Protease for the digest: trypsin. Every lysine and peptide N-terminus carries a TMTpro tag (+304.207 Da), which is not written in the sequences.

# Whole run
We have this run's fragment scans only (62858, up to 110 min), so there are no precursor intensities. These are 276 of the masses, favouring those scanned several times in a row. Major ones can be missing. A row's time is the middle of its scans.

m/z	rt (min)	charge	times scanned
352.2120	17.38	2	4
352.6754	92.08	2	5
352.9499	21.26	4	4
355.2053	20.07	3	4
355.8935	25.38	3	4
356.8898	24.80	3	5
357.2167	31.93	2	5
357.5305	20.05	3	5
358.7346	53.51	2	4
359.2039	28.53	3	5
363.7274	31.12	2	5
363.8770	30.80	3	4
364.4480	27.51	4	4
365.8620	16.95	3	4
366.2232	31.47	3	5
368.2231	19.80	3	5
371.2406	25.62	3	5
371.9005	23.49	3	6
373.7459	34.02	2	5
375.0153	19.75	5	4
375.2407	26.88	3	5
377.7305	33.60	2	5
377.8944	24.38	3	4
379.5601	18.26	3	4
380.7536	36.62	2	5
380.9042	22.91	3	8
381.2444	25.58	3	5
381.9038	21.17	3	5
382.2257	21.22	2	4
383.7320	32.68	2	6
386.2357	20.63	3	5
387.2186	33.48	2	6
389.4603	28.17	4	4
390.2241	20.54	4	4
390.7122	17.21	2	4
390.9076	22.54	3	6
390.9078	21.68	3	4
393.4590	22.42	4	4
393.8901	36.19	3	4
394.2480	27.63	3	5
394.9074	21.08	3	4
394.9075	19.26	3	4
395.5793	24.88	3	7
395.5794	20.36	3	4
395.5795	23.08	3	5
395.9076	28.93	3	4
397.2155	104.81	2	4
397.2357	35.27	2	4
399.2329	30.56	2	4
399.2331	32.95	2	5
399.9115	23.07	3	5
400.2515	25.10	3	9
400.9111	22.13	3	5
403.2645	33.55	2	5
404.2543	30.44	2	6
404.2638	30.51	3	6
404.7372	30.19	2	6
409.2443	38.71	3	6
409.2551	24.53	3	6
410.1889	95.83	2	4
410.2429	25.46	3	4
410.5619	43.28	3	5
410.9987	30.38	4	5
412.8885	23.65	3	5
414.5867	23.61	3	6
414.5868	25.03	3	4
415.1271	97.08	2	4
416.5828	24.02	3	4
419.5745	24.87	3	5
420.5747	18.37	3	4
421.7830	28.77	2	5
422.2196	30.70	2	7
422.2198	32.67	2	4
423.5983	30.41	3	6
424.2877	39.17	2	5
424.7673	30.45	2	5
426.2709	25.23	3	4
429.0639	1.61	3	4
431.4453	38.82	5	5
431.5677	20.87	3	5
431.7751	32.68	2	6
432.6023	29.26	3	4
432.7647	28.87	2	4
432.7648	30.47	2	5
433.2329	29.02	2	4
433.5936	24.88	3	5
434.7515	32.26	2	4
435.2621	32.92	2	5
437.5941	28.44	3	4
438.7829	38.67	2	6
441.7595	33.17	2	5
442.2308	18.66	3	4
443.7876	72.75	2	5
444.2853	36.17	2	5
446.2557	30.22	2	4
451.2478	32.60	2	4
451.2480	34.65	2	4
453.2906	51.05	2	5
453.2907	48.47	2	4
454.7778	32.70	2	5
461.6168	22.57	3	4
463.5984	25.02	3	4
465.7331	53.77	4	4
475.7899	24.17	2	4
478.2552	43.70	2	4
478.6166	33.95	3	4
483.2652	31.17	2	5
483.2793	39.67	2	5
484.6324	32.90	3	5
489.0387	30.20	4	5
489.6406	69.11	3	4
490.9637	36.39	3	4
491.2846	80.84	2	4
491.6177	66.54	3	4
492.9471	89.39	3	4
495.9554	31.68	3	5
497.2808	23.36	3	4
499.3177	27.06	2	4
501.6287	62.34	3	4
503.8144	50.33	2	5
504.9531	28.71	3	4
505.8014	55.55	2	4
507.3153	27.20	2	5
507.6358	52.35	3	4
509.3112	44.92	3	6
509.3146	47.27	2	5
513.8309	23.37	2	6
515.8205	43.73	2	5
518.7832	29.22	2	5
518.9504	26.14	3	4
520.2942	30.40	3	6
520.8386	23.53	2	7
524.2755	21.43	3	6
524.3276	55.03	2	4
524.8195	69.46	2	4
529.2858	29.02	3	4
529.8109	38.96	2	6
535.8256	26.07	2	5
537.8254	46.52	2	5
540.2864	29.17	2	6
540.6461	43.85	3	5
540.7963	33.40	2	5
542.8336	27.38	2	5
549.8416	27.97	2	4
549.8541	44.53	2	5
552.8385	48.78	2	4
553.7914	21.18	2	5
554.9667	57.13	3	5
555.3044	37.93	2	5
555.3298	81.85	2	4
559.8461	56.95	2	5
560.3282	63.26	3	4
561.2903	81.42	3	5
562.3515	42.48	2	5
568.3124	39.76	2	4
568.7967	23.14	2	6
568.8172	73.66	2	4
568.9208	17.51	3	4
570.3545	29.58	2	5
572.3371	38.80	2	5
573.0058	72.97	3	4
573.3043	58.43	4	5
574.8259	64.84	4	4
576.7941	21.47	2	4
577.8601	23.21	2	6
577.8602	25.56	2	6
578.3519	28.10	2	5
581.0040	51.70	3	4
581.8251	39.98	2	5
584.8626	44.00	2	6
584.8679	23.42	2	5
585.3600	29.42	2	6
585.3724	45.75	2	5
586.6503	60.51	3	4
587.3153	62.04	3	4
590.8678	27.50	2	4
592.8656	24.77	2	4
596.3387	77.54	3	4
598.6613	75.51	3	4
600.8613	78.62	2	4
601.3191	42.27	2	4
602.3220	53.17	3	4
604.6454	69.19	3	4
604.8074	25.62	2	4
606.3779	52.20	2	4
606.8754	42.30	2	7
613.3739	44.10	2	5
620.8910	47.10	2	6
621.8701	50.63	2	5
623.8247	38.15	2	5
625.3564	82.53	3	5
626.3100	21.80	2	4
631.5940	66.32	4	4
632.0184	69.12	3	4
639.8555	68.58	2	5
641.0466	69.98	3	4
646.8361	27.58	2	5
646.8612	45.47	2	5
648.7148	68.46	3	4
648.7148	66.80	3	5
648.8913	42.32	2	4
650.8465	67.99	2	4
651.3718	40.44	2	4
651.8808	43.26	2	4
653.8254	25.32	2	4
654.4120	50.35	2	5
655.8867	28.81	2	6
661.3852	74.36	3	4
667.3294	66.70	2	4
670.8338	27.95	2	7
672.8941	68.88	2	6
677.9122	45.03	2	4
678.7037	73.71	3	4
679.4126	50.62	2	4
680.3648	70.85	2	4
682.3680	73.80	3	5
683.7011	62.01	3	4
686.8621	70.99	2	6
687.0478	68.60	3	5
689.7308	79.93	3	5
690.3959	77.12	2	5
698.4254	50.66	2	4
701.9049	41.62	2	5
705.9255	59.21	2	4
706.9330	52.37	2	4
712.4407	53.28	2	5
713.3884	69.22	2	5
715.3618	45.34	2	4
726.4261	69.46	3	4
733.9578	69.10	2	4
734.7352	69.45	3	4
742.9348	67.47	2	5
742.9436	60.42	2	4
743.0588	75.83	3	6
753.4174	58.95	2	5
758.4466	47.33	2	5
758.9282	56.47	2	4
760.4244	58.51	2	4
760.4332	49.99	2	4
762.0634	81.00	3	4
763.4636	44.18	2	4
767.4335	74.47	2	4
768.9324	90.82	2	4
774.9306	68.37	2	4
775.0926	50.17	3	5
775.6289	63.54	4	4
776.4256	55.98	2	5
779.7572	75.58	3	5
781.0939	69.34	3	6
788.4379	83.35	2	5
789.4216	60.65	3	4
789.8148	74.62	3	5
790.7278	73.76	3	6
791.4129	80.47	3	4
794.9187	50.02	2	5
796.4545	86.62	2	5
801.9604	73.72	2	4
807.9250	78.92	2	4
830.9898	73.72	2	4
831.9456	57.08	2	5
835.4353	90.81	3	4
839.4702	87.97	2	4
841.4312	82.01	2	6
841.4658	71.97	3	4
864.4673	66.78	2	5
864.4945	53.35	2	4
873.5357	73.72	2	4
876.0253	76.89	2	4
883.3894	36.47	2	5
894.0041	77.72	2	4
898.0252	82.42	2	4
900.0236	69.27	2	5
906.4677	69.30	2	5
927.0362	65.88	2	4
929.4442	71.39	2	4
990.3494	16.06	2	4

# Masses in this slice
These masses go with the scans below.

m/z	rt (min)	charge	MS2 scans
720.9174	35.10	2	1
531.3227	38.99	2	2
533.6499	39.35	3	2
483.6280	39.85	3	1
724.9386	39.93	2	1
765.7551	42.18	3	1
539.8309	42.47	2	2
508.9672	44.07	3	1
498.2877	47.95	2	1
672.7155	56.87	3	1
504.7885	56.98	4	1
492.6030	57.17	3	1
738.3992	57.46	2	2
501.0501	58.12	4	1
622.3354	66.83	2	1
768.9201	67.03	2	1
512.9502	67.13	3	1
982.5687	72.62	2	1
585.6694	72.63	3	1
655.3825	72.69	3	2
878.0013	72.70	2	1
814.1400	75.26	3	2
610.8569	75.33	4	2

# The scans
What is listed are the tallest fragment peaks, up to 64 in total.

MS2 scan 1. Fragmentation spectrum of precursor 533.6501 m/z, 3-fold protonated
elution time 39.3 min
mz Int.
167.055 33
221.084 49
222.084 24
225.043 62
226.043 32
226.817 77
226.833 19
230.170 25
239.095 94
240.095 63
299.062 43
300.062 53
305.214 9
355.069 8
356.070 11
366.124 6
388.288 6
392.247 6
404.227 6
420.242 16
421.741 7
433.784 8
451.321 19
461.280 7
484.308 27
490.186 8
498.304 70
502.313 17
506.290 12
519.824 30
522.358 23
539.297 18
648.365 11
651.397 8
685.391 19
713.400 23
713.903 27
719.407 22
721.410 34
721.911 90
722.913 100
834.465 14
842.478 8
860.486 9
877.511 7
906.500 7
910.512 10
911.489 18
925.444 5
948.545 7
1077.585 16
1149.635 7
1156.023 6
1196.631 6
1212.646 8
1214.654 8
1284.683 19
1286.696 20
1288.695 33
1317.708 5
Labelled peaks: y1 +K at 451.321, y2 +A at 522.358, y3 +E at 651.397, y6 +TSA at 910.512, b5 at 877.511, b6 +A at 948.545, b7 +E at 1077.585, b7 2+ at 539.297, b5-NH3 at 860.486, tag ion at 305.214
ID: LRDTSAEAK (confidence 90%)

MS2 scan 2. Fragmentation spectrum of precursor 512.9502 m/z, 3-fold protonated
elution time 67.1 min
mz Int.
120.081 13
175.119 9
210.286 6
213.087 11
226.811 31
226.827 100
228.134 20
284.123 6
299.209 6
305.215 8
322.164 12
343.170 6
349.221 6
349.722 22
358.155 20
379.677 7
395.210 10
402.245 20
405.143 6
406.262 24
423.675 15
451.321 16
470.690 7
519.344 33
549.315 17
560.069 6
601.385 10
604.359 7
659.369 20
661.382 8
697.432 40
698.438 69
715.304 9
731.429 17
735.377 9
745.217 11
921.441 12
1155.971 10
Labelled peaks: y1 +R at 175.119, y4 +GVA at 402.245, y5 +F at 549.315, y7 +DA at 735.377, y9 +DA at 921.441, b1 +T at 406.262, b2 +L at 519.344, b4 +PD at 731.429, internal GVA at 228.134, internal PDA at 284.123, immonium F at 120.081, tag ion at 305.215
ID: TLPDADAFGVAR (confidence 99%)

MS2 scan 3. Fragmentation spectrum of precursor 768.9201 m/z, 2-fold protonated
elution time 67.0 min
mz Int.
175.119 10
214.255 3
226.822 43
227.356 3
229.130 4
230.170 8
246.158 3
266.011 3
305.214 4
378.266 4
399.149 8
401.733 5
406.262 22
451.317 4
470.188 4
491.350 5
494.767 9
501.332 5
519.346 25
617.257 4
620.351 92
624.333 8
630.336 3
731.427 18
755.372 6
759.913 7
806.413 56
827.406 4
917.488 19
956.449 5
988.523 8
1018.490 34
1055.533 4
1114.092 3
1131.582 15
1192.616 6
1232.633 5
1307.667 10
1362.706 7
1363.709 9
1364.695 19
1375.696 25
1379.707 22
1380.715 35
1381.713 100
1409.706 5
Same neutral mass as scan 2, at another charge and at about the same time. Shared peaks include scan 2's b1, b2, b4 and y1.
Labelled peaks: y1 +R at 175.119, y2 +A at 246.158, y6 at 620.351, y8 +AD at 806.413, y10 +PD at 1018.490, y11 +L at 1131.582, b1 +T at 406.262, b2 +L at 519.346, b4 +PD at 731.427, b6 +AD at 917.488, b7 +A at 988.523, b9 +FG at 1192.616, y2-NH3 at 229.130, b2-H2O at 501.332, a1 at 378.266, a2 at 491.350, prec-H2O 2+ at 759.913, internal PDAD at 399.149, internal PDADA at 470.188, internal PDADAF at 617.257, tag ion at 305.214
ID: TLPDADAFGVAR (confidence 99%)

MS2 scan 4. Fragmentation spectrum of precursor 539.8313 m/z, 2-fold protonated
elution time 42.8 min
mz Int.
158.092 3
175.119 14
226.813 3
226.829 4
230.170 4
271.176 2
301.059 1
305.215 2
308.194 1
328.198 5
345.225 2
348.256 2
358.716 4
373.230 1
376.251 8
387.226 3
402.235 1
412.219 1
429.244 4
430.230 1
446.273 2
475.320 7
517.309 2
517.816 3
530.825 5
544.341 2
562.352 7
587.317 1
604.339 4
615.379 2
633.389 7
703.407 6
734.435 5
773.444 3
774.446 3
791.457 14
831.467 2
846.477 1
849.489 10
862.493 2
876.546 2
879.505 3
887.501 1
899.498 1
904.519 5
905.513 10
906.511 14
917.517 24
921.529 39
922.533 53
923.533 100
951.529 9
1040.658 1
Labelled peaks: y1 +R at 175.119, y3 +GL at 345.225, y4 +T at 446.273, y5 +A at 517.309, y6 +S at 604.339, y7 +V at 703.407, b1 +A at 376.251, b2 +V at 475.320, b3 +S at 562.352, b4 +A at 633.389, b5 +T at 734.435, b6 +G at 791.457, y1-NH3 at 158.092, y2-NH3 at 271.176, y3-NH3 at 328.198, y4-NH3 at 429.244, y6-NH3 at 587.317, b3-H2O at 544.341, b4-H2O at 615.379, b6-H2O at 773.444, a1 at 348.256, prec-H2O 2+ at 530.825, tag ion at 305.215
ID: AVSATGLR (confidence 99%)

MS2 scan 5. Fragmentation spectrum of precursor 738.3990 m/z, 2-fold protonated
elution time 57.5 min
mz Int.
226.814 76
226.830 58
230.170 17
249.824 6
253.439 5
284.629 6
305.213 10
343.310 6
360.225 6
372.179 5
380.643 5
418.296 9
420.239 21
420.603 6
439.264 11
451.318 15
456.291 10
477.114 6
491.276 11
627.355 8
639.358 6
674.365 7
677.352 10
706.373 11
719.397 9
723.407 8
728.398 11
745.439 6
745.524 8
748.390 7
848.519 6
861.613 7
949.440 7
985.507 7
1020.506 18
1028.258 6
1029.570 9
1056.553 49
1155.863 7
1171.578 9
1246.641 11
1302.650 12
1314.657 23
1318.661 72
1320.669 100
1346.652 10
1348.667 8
Labelled peaks: y4 at 456.291, y6 +GN at 627.355, y7 +T at 728.398, y9 +WA at 985.507, y10 +A at 1056.553, b1 +D at 420.239, b2 +A at 491.276, b3 +W at 677.352, b4 +A at 748.390, b7 +TGN at 1020.506, y4-NH3 at 439.264, tag ion at 305.213
ID: DAWATGNPALR (confidence 99%)

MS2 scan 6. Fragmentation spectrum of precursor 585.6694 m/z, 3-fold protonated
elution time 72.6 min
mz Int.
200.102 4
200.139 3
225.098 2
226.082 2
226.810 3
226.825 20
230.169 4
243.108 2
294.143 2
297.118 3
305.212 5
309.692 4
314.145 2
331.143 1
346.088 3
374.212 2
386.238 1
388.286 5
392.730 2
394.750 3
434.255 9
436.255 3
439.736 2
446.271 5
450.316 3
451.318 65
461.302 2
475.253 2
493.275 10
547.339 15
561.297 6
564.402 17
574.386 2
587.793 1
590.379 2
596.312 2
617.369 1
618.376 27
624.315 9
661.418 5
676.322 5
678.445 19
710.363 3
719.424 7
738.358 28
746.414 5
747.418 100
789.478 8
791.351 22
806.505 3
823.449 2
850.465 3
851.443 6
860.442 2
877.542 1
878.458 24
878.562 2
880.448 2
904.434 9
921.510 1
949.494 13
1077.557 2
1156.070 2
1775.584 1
Labelled peaks: y1 +K at 451.318, y2 +I at 564.402, y3 +N at 678.445, y4 +Q at 806.505, y5 +A at 877.542, b1 +E at 434.255, b2 +L at 547.339, b3 +A at 618.376, b4 +E at 747.418, b5 +M at 878.458, b6 +A at 949.494, b7 +Q at 1077.557, y3-NH3 at 661.418, y4-NH3 at 789.478, b5-H2O at 860.442, a3 at 590.379, a4 at 719.424, a5 at 850.465, internal AQ at 200.102, internal QN at 243.108, internal AQN at 314.145, internal MAQ at 331.143, tag ion at 305.212
ID: ELAEMAQNIK (confidence 99%)

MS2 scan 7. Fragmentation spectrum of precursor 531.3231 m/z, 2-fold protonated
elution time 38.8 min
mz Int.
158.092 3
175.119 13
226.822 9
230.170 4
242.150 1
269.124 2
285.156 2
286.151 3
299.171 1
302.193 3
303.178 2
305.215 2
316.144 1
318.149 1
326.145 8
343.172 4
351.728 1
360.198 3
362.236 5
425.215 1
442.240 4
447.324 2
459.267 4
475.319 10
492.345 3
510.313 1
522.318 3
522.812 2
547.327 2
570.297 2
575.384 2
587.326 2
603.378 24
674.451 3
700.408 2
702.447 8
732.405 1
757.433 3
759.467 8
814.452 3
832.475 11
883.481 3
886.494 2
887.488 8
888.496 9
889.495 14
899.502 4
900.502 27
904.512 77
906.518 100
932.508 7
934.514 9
Labelled peaks: y1 +R at 175.119, y2 +Q at 303.178, y3 +G at 360.198, y4 +V at 459.267, y5 +Q at 587.326, y6 +L at 700.408, b1 +G at 362.236, b2 +L at 475.319, b3 +Q at 603.378, b4 +V at 702.447, b5 +G at 759.467, y1-NH3 at 158.092, y2-NH3 at 286.151, y3-NH3 at 343.172, y4-NH3 at 442.240, y5-NH3 at 570.297, a2 at 447.324, a3 at 575.384, a4 at 674.451, prec-H2O 2+ at 522.318, prec-NH3 2+ at 522.812, internal QVG at 285.156, tag ion at 305.215
ID: GLQVGQR (confidence 99%)

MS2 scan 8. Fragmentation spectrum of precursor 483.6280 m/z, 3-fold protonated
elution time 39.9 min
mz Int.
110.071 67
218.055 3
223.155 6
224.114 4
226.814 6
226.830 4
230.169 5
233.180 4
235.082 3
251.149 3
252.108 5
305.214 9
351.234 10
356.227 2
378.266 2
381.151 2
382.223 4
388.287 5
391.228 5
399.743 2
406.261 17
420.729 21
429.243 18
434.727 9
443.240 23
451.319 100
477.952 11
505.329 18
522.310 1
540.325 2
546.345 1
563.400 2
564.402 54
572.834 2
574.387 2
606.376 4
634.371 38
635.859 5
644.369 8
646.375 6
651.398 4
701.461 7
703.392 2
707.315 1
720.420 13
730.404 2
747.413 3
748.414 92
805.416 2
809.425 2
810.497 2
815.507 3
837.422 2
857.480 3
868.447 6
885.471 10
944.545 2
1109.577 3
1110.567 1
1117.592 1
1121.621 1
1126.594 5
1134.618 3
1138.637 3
Labelled peaks: y1 +K at 451.319, y2 +I at 564.402, y3 +H at 701.461, y3 2+ at 351.234, y4 +N at 815.507, y5 +E at 944.545, y6 2+ +V at 522.310, b1 +T at 406.261, b2 +V at 505.329, b3 +E at 634.371, b4 +N at 748.414, b5 +H at 885.471, b5 2+ at 443.240, y4-NH3 2+ at 399.743, b4-H2O at 730.404, b5-NH3 at 868.447, b5-NH3 2+ at 434.727, a1 at 378.266, a3 at 606.376, a4 at 720.420, a5 at 857.480, prec-NH3 3+ at 477.952, internal HI-CO at 223.155, internal NH-CO at 224.114, internal HI at 251.149, internal NH at 252.108, internal ENH at 381.151, immonium H at 110.071, tag ion at 305.214
ID: TVENHIK (confidence 99%)

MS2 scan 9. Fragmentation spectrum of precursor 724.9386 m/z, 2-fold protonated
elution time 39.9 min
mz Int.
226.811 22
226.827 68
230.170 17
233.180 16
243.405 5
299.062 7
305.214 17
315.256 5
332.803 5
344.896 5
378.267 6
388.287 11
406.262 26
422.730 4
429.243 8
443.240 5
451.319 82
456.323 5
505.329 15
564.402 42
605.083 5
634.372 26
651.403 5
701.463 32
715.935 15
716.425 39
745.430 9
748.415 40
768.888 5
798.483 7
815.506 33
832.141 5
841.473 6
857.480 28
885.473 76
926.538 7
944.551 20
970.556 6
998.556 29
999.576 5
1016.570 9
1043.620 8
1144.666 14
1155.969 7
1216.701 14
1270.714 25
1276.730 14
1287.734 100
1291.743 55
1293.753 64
Same neutral mass as scan 8, in a different charge state and at about the same time. Recurring here: scan 8's b4, b5, b5 2+, y1, y2, y3, y4 and y5.
Labelled peaks: y1 +K at 451.319, y2 +I at 564.402, y3 +H at 701.463, y4 +N at 815.506, y5 +E at 944.551, y6 +V at 1043.620, b1 +T at 406.262, b2 +V at 505.329, b3 +E at 634.372, b4 +N at 748.415, b5 +H at 885.473, b5 2+ at 443.240, b6 +I at 998.556, y4-NH3 at 798.483, y5-H2O at 926.538, a1 at 378.267, a5 at 857.480, a6 at 970.556, prec-H2O 2+ at 715.935, prec-NH3 2+ at 716.425, tag ion at 305.214
ID: TVENHIK (confidence 99%)

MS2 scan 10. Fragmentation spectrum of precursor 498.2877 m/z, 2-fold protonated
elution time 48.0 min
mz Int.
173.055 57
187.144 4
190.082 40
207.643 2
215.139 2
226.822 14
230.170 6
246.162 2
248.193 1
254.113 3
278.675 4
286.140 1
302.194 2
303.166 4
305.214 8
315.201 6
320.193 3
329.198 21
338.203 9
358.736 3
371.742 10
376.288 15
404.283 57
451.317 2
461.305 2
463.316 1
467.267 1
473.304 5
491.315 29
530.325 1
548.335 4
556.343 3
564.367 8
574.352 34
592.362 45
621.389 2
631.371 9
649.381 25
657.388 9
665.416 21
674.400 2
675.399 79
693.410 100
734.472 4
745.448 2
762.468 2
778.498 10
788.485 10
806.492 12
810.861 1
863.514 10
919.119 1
Labelled peaks: y2 +GN at 190.082, y3 +L at 303.166, b1 +V at 404.283, b2 +S at 491.315, b3 +T at 592.362, b4 +T at 693.410, b5 +L at 806.492, b6 +G at 863.514, y2-NH3 at 173.055, y3-NH3 at 286.140, b2-H2O at 473.304, b3-H2O at 574.352, b4-H2O at 675.399, b5-H2O at 788.485, a1 at 376.288, a2 at 463.316, a3 at 564.367, a4 at 665.416, a5 at 778.498, internal TL-CO at 187.144, internal TL at 215.139, tag ion at 305.214
ID: VSTTLGN (confidence 99%)

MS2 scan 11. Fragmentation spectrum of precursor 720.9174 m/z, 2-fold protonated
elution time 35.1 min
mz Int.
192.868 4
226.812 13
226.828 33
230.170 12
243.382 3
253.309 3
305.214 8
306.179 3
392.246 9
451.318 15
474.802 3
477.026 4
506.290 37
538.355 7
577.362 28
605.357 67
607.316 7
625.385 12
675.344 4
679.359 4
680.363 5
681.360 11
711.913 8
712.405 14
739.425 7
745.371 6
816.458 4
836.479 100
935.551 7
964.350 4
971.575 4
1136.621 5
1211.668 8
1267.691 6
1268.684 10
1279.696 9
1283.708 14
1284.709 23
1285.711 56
Labelled peaks: y1 +K at 451.318, y2 +S at 538.355, y3 +S at 625.385, y4 +N at 739.425, y5 +P at 836.479, y6 +V at 935.551, b1 +S at 392.246, b2 +N at 506.290, b3 +V at 605.357, b5 +PN at 816.458, a3 at 577.362, prec-H2O 2+ at 711.913, prec-NH3 2+ at 712.405, tag ion at 305.214
ID: SNVPNSSK (confidence 99%)

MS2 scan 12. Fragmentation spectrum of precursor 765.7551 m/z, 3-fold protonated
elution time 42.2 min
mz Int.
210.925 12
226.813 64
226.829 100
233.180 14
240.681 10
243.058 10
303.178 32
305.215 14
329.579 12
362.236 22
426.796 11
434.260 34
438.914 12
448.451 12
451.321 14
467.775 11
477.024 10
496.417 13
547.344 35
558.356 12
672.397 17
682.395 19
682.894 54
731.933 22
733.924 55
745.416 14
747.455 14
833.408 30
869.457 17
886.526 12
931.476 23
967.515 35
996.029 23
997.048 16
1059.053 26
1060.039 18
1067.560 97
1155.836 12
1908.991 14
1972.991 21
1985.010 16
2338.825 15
Labelled peaks: y2 +QR at 303.178, y8 at 833.408, y10 2+ +KV at 682.894, y14 2+ at 869.457, y16 2+ +PV at 967.515, b1 +G at 362.236, b3 +PV at 558.356, b4 +N at 672.397, b7 +SGD at 931.476, b8 2+ +K at 682.395, b9 2+ +V at 731.933, b15 2+ at 997.048, tag ion at 305.215
ID: GPVNSGDKVTTAAGEQR (confidence 90%)

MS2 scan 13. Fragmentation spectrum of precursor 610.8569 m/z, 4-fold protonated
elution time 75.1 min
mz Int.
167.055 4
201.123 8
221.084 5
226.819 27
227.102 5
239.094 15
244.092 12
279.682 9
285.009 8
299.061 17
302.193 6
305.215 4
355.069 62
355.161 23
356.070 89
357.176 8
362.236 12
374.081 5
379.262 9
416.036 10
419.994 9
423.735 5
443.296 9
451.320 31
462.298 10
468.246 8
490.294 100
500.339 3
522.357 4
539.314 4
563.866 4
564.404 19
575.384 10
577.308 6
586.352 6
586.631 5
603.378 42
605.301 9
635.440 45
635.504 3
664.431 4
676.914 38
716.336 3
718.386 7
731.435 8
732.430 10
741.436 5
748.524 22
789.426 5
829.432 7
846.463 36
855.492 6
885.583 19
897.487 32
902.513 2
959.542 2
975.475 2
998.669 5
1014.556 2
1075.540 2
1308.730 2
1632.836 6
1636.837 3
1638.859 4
Labelled peaks: y1 +K at 451.320, y2 +I at 564.404, y3 +A at 635.440, y4 +L at 748.524, y5 +H at 885.583, y5 2+ at 443.296, y6 +I at 998.669, y7 2+ +Q at 563.866, y9 2+ +PE at 676.914, y10 2+ +E at 741.436, y12 2+ +DI at 855.492, b1 +G at 362.236, b2 +Q at 490.294, b3 +I at 603.378, b4 +Q at 731.435, b5 +D at 846.463, b6 +I at 959.542, y10-H2O 2+ at 732.430, b3-NH3 at 586.352, b5-NH3 at 829.432, a2 at 462.298, a3 at 575.384, internal EP at 227.102, internal QD at 244.092, internal PEQ at 355.161, internal IQD at 357.176, internal PEQI at 468.246, internal PEQIH at 605.301, internal PEQIHL at 718.386, tag ion at 305.215
ID: GQIQDIEPEQIHLAIK (confidence 99%)

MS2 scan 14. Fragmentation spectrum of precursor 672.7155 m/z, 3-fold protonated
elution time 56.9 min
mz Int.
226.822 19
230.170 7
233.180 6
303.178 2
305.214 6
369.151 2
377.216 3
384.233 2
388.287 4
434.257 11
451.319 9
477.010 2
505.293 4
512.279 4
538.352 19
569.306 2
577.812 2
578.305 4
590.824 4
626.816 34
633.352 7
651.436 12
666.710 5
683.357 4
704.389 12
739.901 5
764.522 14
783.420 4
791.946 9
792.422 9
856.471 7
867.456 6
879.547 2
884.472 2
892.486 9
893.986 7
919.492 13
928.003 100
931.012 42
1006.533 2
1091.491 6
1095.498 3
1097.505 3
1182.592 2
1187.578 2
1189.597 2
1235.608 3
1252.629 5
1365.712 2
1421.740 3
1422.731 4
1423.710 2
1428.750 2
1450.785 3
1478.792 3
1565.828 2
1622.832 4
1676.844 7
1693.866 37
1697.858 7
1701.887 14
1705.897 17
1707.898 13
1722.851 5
Labelled peaks: y1 +K at 451.319, y2 +S at 538.352, y3 +L at 651.436, y4 +L at 764.522, y5 +D at 879.547, y11 2+ at 791.946, b1 +E at 434.257, b2 +A at 505.293, b3 +Q at 633.352, b4 +A at 704.389, b5 +Y at 867.456, b6 2+ +R at 512.279, b7 2+ +N at 569.306, b8 +D at 1252.629, b8 2+ at 626.816, b9 +L at 1365.712, b9 2+ at 683.357, b10 +L at 1478.792, b10 2+ at 739.901, b11 +S at 1565.828, b11 2+ at 783.420, b6-NH3 at 1006.533, b8-NH3 at 1235.608, prec-H2O 3+ at 666.710, tag ion at 305.214
ID: EAQAYRNDLLSK (confidence 99%)

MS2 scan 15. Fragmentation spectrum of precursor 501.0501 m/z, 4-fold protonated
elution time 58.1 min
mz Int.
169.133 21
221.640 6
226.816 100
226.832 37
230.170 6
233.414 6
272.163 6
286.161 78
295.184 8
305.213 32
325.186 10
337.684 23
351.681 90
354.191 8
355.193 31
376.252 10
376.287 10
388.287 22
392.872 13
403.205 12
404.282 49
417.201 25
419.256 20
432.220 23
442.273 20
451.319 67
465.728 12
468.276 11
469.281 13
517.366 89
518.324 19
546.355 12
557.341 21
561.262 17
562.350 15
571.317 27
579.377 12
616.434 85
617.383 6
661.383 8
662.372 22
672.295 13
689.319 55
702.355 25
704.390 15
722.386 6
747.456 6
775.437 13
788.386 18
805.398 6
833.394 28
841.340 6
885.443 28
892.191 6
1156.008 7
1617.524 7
Labelled peaks: y1 +K at 451.319, y4 2+ +DKD at 557.341, b1 +N at 419.256, b2 +V at 518.324, b4 +AD at 704.390, tag ion at 305.213
ID: NVADALDKDK (confidence 90%)

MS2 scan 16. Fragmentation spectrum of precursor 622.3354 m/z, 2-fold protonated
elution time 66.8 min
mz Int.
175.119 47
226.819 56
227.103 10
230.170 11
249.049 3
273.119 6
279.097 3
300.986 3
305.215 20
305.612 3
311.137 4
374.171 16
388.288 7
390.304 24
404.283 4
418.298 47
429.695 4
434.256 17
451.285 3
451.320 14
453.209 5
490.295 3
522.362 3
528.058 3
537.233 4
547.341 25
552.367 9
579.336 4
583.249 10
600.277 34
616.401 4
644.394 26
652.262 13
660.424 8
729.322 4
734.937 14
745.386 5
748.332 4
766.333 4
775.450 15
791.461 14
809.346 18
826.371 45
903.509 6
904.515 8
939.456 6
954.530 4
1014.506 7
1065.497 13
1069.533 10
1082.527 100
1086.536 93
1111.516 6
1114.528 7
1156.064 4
Labelled peaks: y1 +R at 175.119, y3 +YD at 453.209, y4 +F at 600.277, y5 +E at 729.322, y6 +P at 826.371, b1 +L at 418.298, b3 +PE at 644.394, b4 +F at 791.461, b5 +Y at 954.530, y2-NH3 at 273.119, y4-NH3 at 583.249, y6-NH3 at 809.346, a1 at 390.304, a3 at 616.401, internal PEF at 374.171, internal PEFY at 537.233, internal PEFYD at 652.262, tag ion at 305.215
ID: LPEFYDR (confidence 99%)

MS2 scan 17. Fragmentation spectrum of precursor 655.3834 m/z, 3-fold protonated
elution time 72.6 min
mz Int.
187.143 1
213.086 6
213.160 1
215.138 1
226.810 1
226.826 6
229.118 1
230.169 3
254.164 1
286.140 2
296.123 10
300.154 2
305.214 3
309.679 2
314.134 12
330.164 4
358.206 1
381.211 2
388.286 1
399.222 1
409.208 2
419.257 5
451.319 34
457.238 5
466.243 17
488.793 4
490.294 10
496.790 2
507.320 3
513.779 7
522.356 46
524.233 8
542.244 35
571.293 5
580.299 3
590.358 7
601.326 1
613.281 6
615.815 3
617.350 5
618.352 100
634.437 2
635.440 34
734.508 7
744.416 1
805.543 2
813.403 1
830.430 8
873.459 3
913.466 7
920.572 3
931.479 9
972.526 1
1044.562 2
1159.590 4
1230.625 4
Labelled peaks: y1 +K at 451.319, y2 +A at 522.356, y3 +L at 635.440, y4 +V at 734.508, y5 +A at 805.543, y6 +D at 920.572, b1 +N at 419.257, b2 +A at 490.294, b3 +Q at 618.352, b5 +PD at 830.430, b6 +T at 931.479, b7 +L at 1044.562, b8 +D at 1159.590, b9 +A at 1230.625, b3-NH3 at 601.326, b5-NH3 at 813.403, b6-H2O at 913.466, a3 at 590.358, internal TL-CO at 187.143, internal PD at 213.086, internal VL at 213.160, internal TL at 215.138, internal LD at 229.118, internal DAV at 286.140, internal PDT-H2O at 296.123, internal LDA at 300.154, internal PDT at 314.134, internal DTL at 330.164, internal LDAV at 399.222, internal PDTLD at 542.244, internal PDTLDA at 613.281, tag ion at 305.214
ID: NAQPDTLDAVLAK (confidence 99%)

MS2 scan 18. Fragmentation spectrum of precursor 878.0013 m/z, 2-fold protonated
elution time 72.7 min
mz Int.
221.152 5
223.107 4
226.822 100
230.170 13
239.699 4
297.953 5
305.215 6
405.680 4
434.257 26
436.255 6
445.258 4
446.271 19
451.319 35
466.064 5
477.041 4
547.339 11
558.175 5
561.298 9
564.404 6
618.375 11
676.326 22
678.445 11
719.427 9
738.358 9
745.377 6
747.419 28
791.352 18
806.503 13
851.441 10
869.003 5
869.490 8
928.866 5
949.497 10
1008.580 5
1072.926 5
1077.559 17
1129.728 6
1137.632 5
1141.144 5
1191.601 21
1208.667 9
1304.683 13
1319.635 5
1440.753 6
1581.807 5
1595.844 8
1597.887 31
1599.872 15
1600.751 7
The same neutral mass as scan 6, in a different charge state and at about the same time. The peaks in common include that scan's b3, b4, b6, b7, y1, y2, y3 and y4.
Labelled peaks: y1 +K at 451.319, y2 +I at 564.404, y3 +N at 678.445, y4 +Q at 806.503, y6 +MA at 1008.580, y7 +E at 1137.632, y8 +A at 1208.667, b1 +E at 434.257, b2 +L at 547.339, b3 +A at 618.375, b4 +E at 747.419, b6 +MA at 949.497, b7 +Q at 1077.559, b8 +N at 1191.601, b9 +I at 1304.683, a4 at 719.427, prec-H2O 2+ at 869.003, prec-NH3 2+ at 869.490, tag ion at 305.215
ID: ELAEMAQNIK (confidence 99%)

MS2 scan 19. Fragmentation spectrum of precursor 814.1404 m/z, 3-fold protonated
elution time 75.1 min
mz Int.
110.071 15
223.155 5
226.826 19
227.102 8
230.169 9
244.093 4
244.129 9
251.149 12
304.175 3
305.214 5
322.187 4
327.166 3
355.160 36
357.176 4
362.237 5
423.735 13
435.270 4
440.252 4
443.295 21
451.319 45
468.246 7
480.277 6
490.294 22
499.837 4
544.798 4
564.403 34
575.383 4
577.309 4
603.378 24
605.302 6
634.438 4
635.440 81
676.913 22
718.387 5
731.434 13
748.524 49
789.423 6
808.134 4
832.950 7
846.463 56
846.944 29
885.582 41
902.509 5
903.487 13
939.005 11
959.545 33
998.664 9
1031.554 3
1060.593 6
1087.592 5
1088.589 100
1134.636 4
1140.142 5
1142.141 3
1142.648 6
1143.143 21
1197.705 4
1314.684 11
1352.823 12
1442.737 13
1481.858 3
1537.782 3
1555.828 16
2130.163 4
Same neutral mass as scan 13, at another charge and at about the same time. The peaks in common include scan 13's y1, y2, y3, y4, y5, y5 2+, y6 and y9 2+.
Labelled peaks: y1 +K at 451.319, y2 +I at 564.403, y3 +A at 635.440, y4 +L at 748.524, y5 +H at 885.582, y5 2+ at 443.295, y6 +I at 998.664, y6 2+ at 499.837, y9 +PEQ at 1352.823, y9 2+ at 676.913, y10 +E at 1481.858, b1 +G at 362.237, b2 +Q at 490.294, b3 +I at 603.378, b4 +Q at 731.434, b5 +D at 846.463, b6 +I at 959.545, b7 +E at 1088.589, b9 +PE at 1314.684, b10 +Q at 1442.737, b11 +I at 1555.828, b12 2+ +H at 846.944, b13 2+ +L at 903.487, b14 2+ +A at 939.005, a3 at 575.383, a7 at 1060.593, prec-H2O 3+ at 808.134, internal IH-CO at 223.155, internal EP at 227.102, internal QD at 244.093, internal IH at 251.149, internal HLA at 322.187, internal PEQ at 355.160, internal IQD at 357.176, internal IHLA at 435.270, internal PEQI at 468.246, internal PEQIH at 605.302, internal PEQIHL at 718.387, immonium H at 110.071, tag ion at 305.214
ID: GQIQDIEPEQIHLAIK (confidence 99%)

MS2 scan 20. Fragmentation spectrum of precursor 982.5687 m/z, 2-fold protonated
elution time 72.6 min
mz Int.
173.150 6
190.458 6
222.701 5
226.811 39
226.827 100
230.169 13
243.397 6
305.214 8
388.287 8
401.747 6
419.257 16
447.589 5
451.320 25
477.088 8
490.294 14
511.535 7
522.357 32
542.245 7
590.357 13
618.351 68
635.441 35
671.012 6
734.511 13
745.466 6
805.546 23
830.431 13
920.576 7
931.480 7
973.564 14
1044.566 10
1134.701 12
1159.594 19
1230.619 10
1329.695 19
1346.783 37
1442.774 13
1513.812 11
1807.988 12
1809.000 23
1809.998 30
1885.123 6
Same neutral mass as scan 17, in a different charge state and at about the same time. Shared peaks include that scan's b8, b9, y1, y2, y3, y4, y5 and y6.
Labelled peaks: y1 +K at 451.320, y2 +A at 522.357, y3 +L at 635.441, y4 +V at 734.511, y5 +A at 805.546, y6 +D at 920.576, y8 +TL at 1134.701, y10 +PD at 1346.783, b1 +N at 419.257, b2 +A at 490.294, b3 +Q at 618.351, b5 +PD at 830.431, b6 +T at 931.480, b7 +L at 1044.566, b8 +D at 1159.594, b9 +A at 1230.619, b10 +V at 1329.695, b11 +L at 1442.774, b12 +A at 1513.812, a3 at 590.357, prec-H2O 2+ at 973.564, internal PDTLD at 542.245, tag ion at 305.214
ID: NAQPDTLDAVLAK (confidence 99%)

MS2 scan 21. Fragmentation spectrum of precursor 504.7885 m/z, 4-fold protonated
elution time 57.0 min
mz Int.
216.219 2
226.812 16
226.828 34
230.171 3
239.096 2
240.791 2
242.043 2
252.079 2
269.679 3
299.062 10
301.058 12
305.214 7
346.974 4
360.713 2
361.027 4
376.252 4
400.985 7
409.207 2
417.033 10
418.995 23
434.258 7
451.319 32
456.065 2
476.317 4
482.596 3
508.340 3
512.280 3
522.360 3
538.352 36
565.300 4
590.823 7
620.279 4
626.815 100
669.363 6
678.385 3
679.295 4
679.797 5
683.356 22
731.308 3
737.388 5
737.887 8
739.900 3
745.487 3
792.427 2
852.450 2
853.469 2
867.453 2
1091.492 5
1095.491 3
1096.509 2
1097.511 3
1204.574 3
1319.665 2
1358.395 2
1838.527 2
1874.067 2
The same neutral mass as scan 14, in a different charge state and at about the same time. Shared peaks include scan 14's b1, b5, b6 2+, b8 2+, b9 2+, b10 2+, y1 and y2.
Labelled peaks: y1 +K at 451.319, y2 +S at 538.352, y2 2+ at 269.679, b1 +E at 434.258, b5 at 867.453, b6 2+ +R at 512.280, b8 2+ +ND at 626.815, b9 2+ +L at 683.356, b10 2+ +L at 739.900, tag ion at 305.214
ID: EAQAYRNDLLSK (confidence 99%)

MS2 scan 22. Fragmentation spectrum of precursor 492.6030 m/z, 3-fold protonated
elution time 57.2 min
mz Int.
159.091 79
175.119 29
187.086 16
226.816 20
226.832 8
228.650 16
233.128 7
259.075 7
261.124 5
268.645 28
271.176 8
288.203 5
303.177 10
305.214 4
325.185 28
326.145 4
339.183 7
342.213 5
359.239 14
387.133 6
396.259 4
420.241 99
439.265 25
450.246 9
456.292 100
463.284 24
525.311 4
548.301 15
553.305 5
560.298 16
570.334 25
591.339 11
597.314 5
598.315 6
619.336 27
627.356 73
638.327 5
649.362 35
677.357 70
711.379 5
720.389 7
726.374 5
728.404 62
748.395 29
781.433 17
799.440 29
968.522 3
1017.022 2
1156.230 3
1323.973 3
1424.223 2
The same neutral mass as scan 5, at another charge and at about the same time. Shared peaks include that scan's b1, b3, b4, y4, y6 and y7.
Labelled peaks: y1 +R at 175.119, y2 +L at 288.203, y3 +A at 359.239, y4 +P at 456.292, y4 2+ at 228.650, y5 +N at 570.334, y6 +G at 627.356, y7 +T at 728.404, y8 +A at 799.440, b1 +D at 420.241, b3 +AW at 677.357, b4 +A at 748.395, y2-NH3 at 271.176, y3-NH3 at 342.213, y4-NH3 at 439.265, y5-NH3 at 553.305, y7-NH3 at 711.379, y8-H2O at 781.433, a2 at 463.284, a3 at 649.362, immonium W at 159.091, tag ion at 305.214
ID: DAWATGNPALR (confidence 99%)

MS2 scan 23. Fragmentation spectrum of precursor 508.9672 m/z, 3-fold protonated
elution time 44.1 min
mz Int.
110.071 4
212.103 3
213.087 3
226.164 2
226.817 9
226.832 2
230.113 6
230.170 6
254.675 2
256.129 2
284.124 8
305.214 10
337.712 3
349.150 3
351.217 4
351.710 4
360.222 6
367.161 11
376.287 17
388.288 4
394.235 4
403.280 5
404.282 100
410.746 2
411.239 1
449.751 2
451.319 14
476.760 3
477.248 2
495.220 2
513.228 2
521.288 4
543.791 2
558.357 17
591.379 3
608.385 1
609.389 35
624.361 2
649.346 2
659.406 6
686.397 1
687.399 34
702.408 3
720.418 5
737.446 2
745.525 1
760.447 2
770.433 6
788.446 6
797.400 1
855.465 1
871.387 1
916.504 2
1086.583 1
Labelled peaks: y1 +K at 451.319, y1 2+ at 226.164, y2 2+ +G at 254.675, y3 +T at 609.389, y4 +Q at 737.446, b1 +V at 404.282, b3 +PG at 558.357, b4 +E at 687.399, b5 +T at 788.446, b6 +Q at 916.504, y3-H2O at 591.379, y4-NH3 at 720.418, y4-H2O 2+ at 360.222, y5-H2O 2+ at 410.746, y5-NH3 2+ at 411.239, b5-H2O at 770.433, a1 at 376.287, a4 at 659.406, a5 at 760.447, internal TQ-H2O at 212.103, internal TQ at 230.113, internal PGE at 284.124, internal PGETQ at 513.228, tag ion at 305.214
ID: VPGETQTGK (confidence 99%)

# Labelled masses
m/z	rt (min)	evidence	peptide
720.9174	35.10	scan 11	SNVPNSSK
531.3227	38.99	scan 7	GLQVGQR
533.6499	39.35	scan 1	LRDTSAEAK
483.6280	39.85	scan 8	TVENHIK
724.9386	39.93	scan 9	TVENHIK
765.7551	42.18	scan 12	GPVNSGDKVTTAAGEQR
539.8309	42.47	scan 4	AVSATGLR
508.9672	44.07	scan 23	VPGETQTGK
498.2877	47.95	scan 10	VSTTLGN
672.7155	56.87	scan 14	EAQAYRNDLLSK
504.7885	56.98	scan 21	EAQAYRNDLLSK
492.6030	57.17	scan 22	DAWATGNPALR
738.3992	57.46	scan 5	DAWATGNPALR
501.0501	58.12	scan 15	NVADALDKDK
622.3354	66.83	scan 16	LPEFYDR
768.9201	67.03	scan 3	TLPDADAFGVAR
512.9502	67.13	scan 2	TLPDADAFGVAR
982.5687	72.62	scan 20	NAQPDTLDAVLAK
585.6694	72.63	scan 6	ELAEMAQNIK
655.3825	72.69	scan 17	NAQPDTLDAVLAK
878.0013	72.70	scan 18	ELAEMAQNIK
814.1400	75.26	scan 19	GQIQDIEPEQIHLAIK
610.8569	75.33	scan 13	GQIQDIEPEQIHLAIK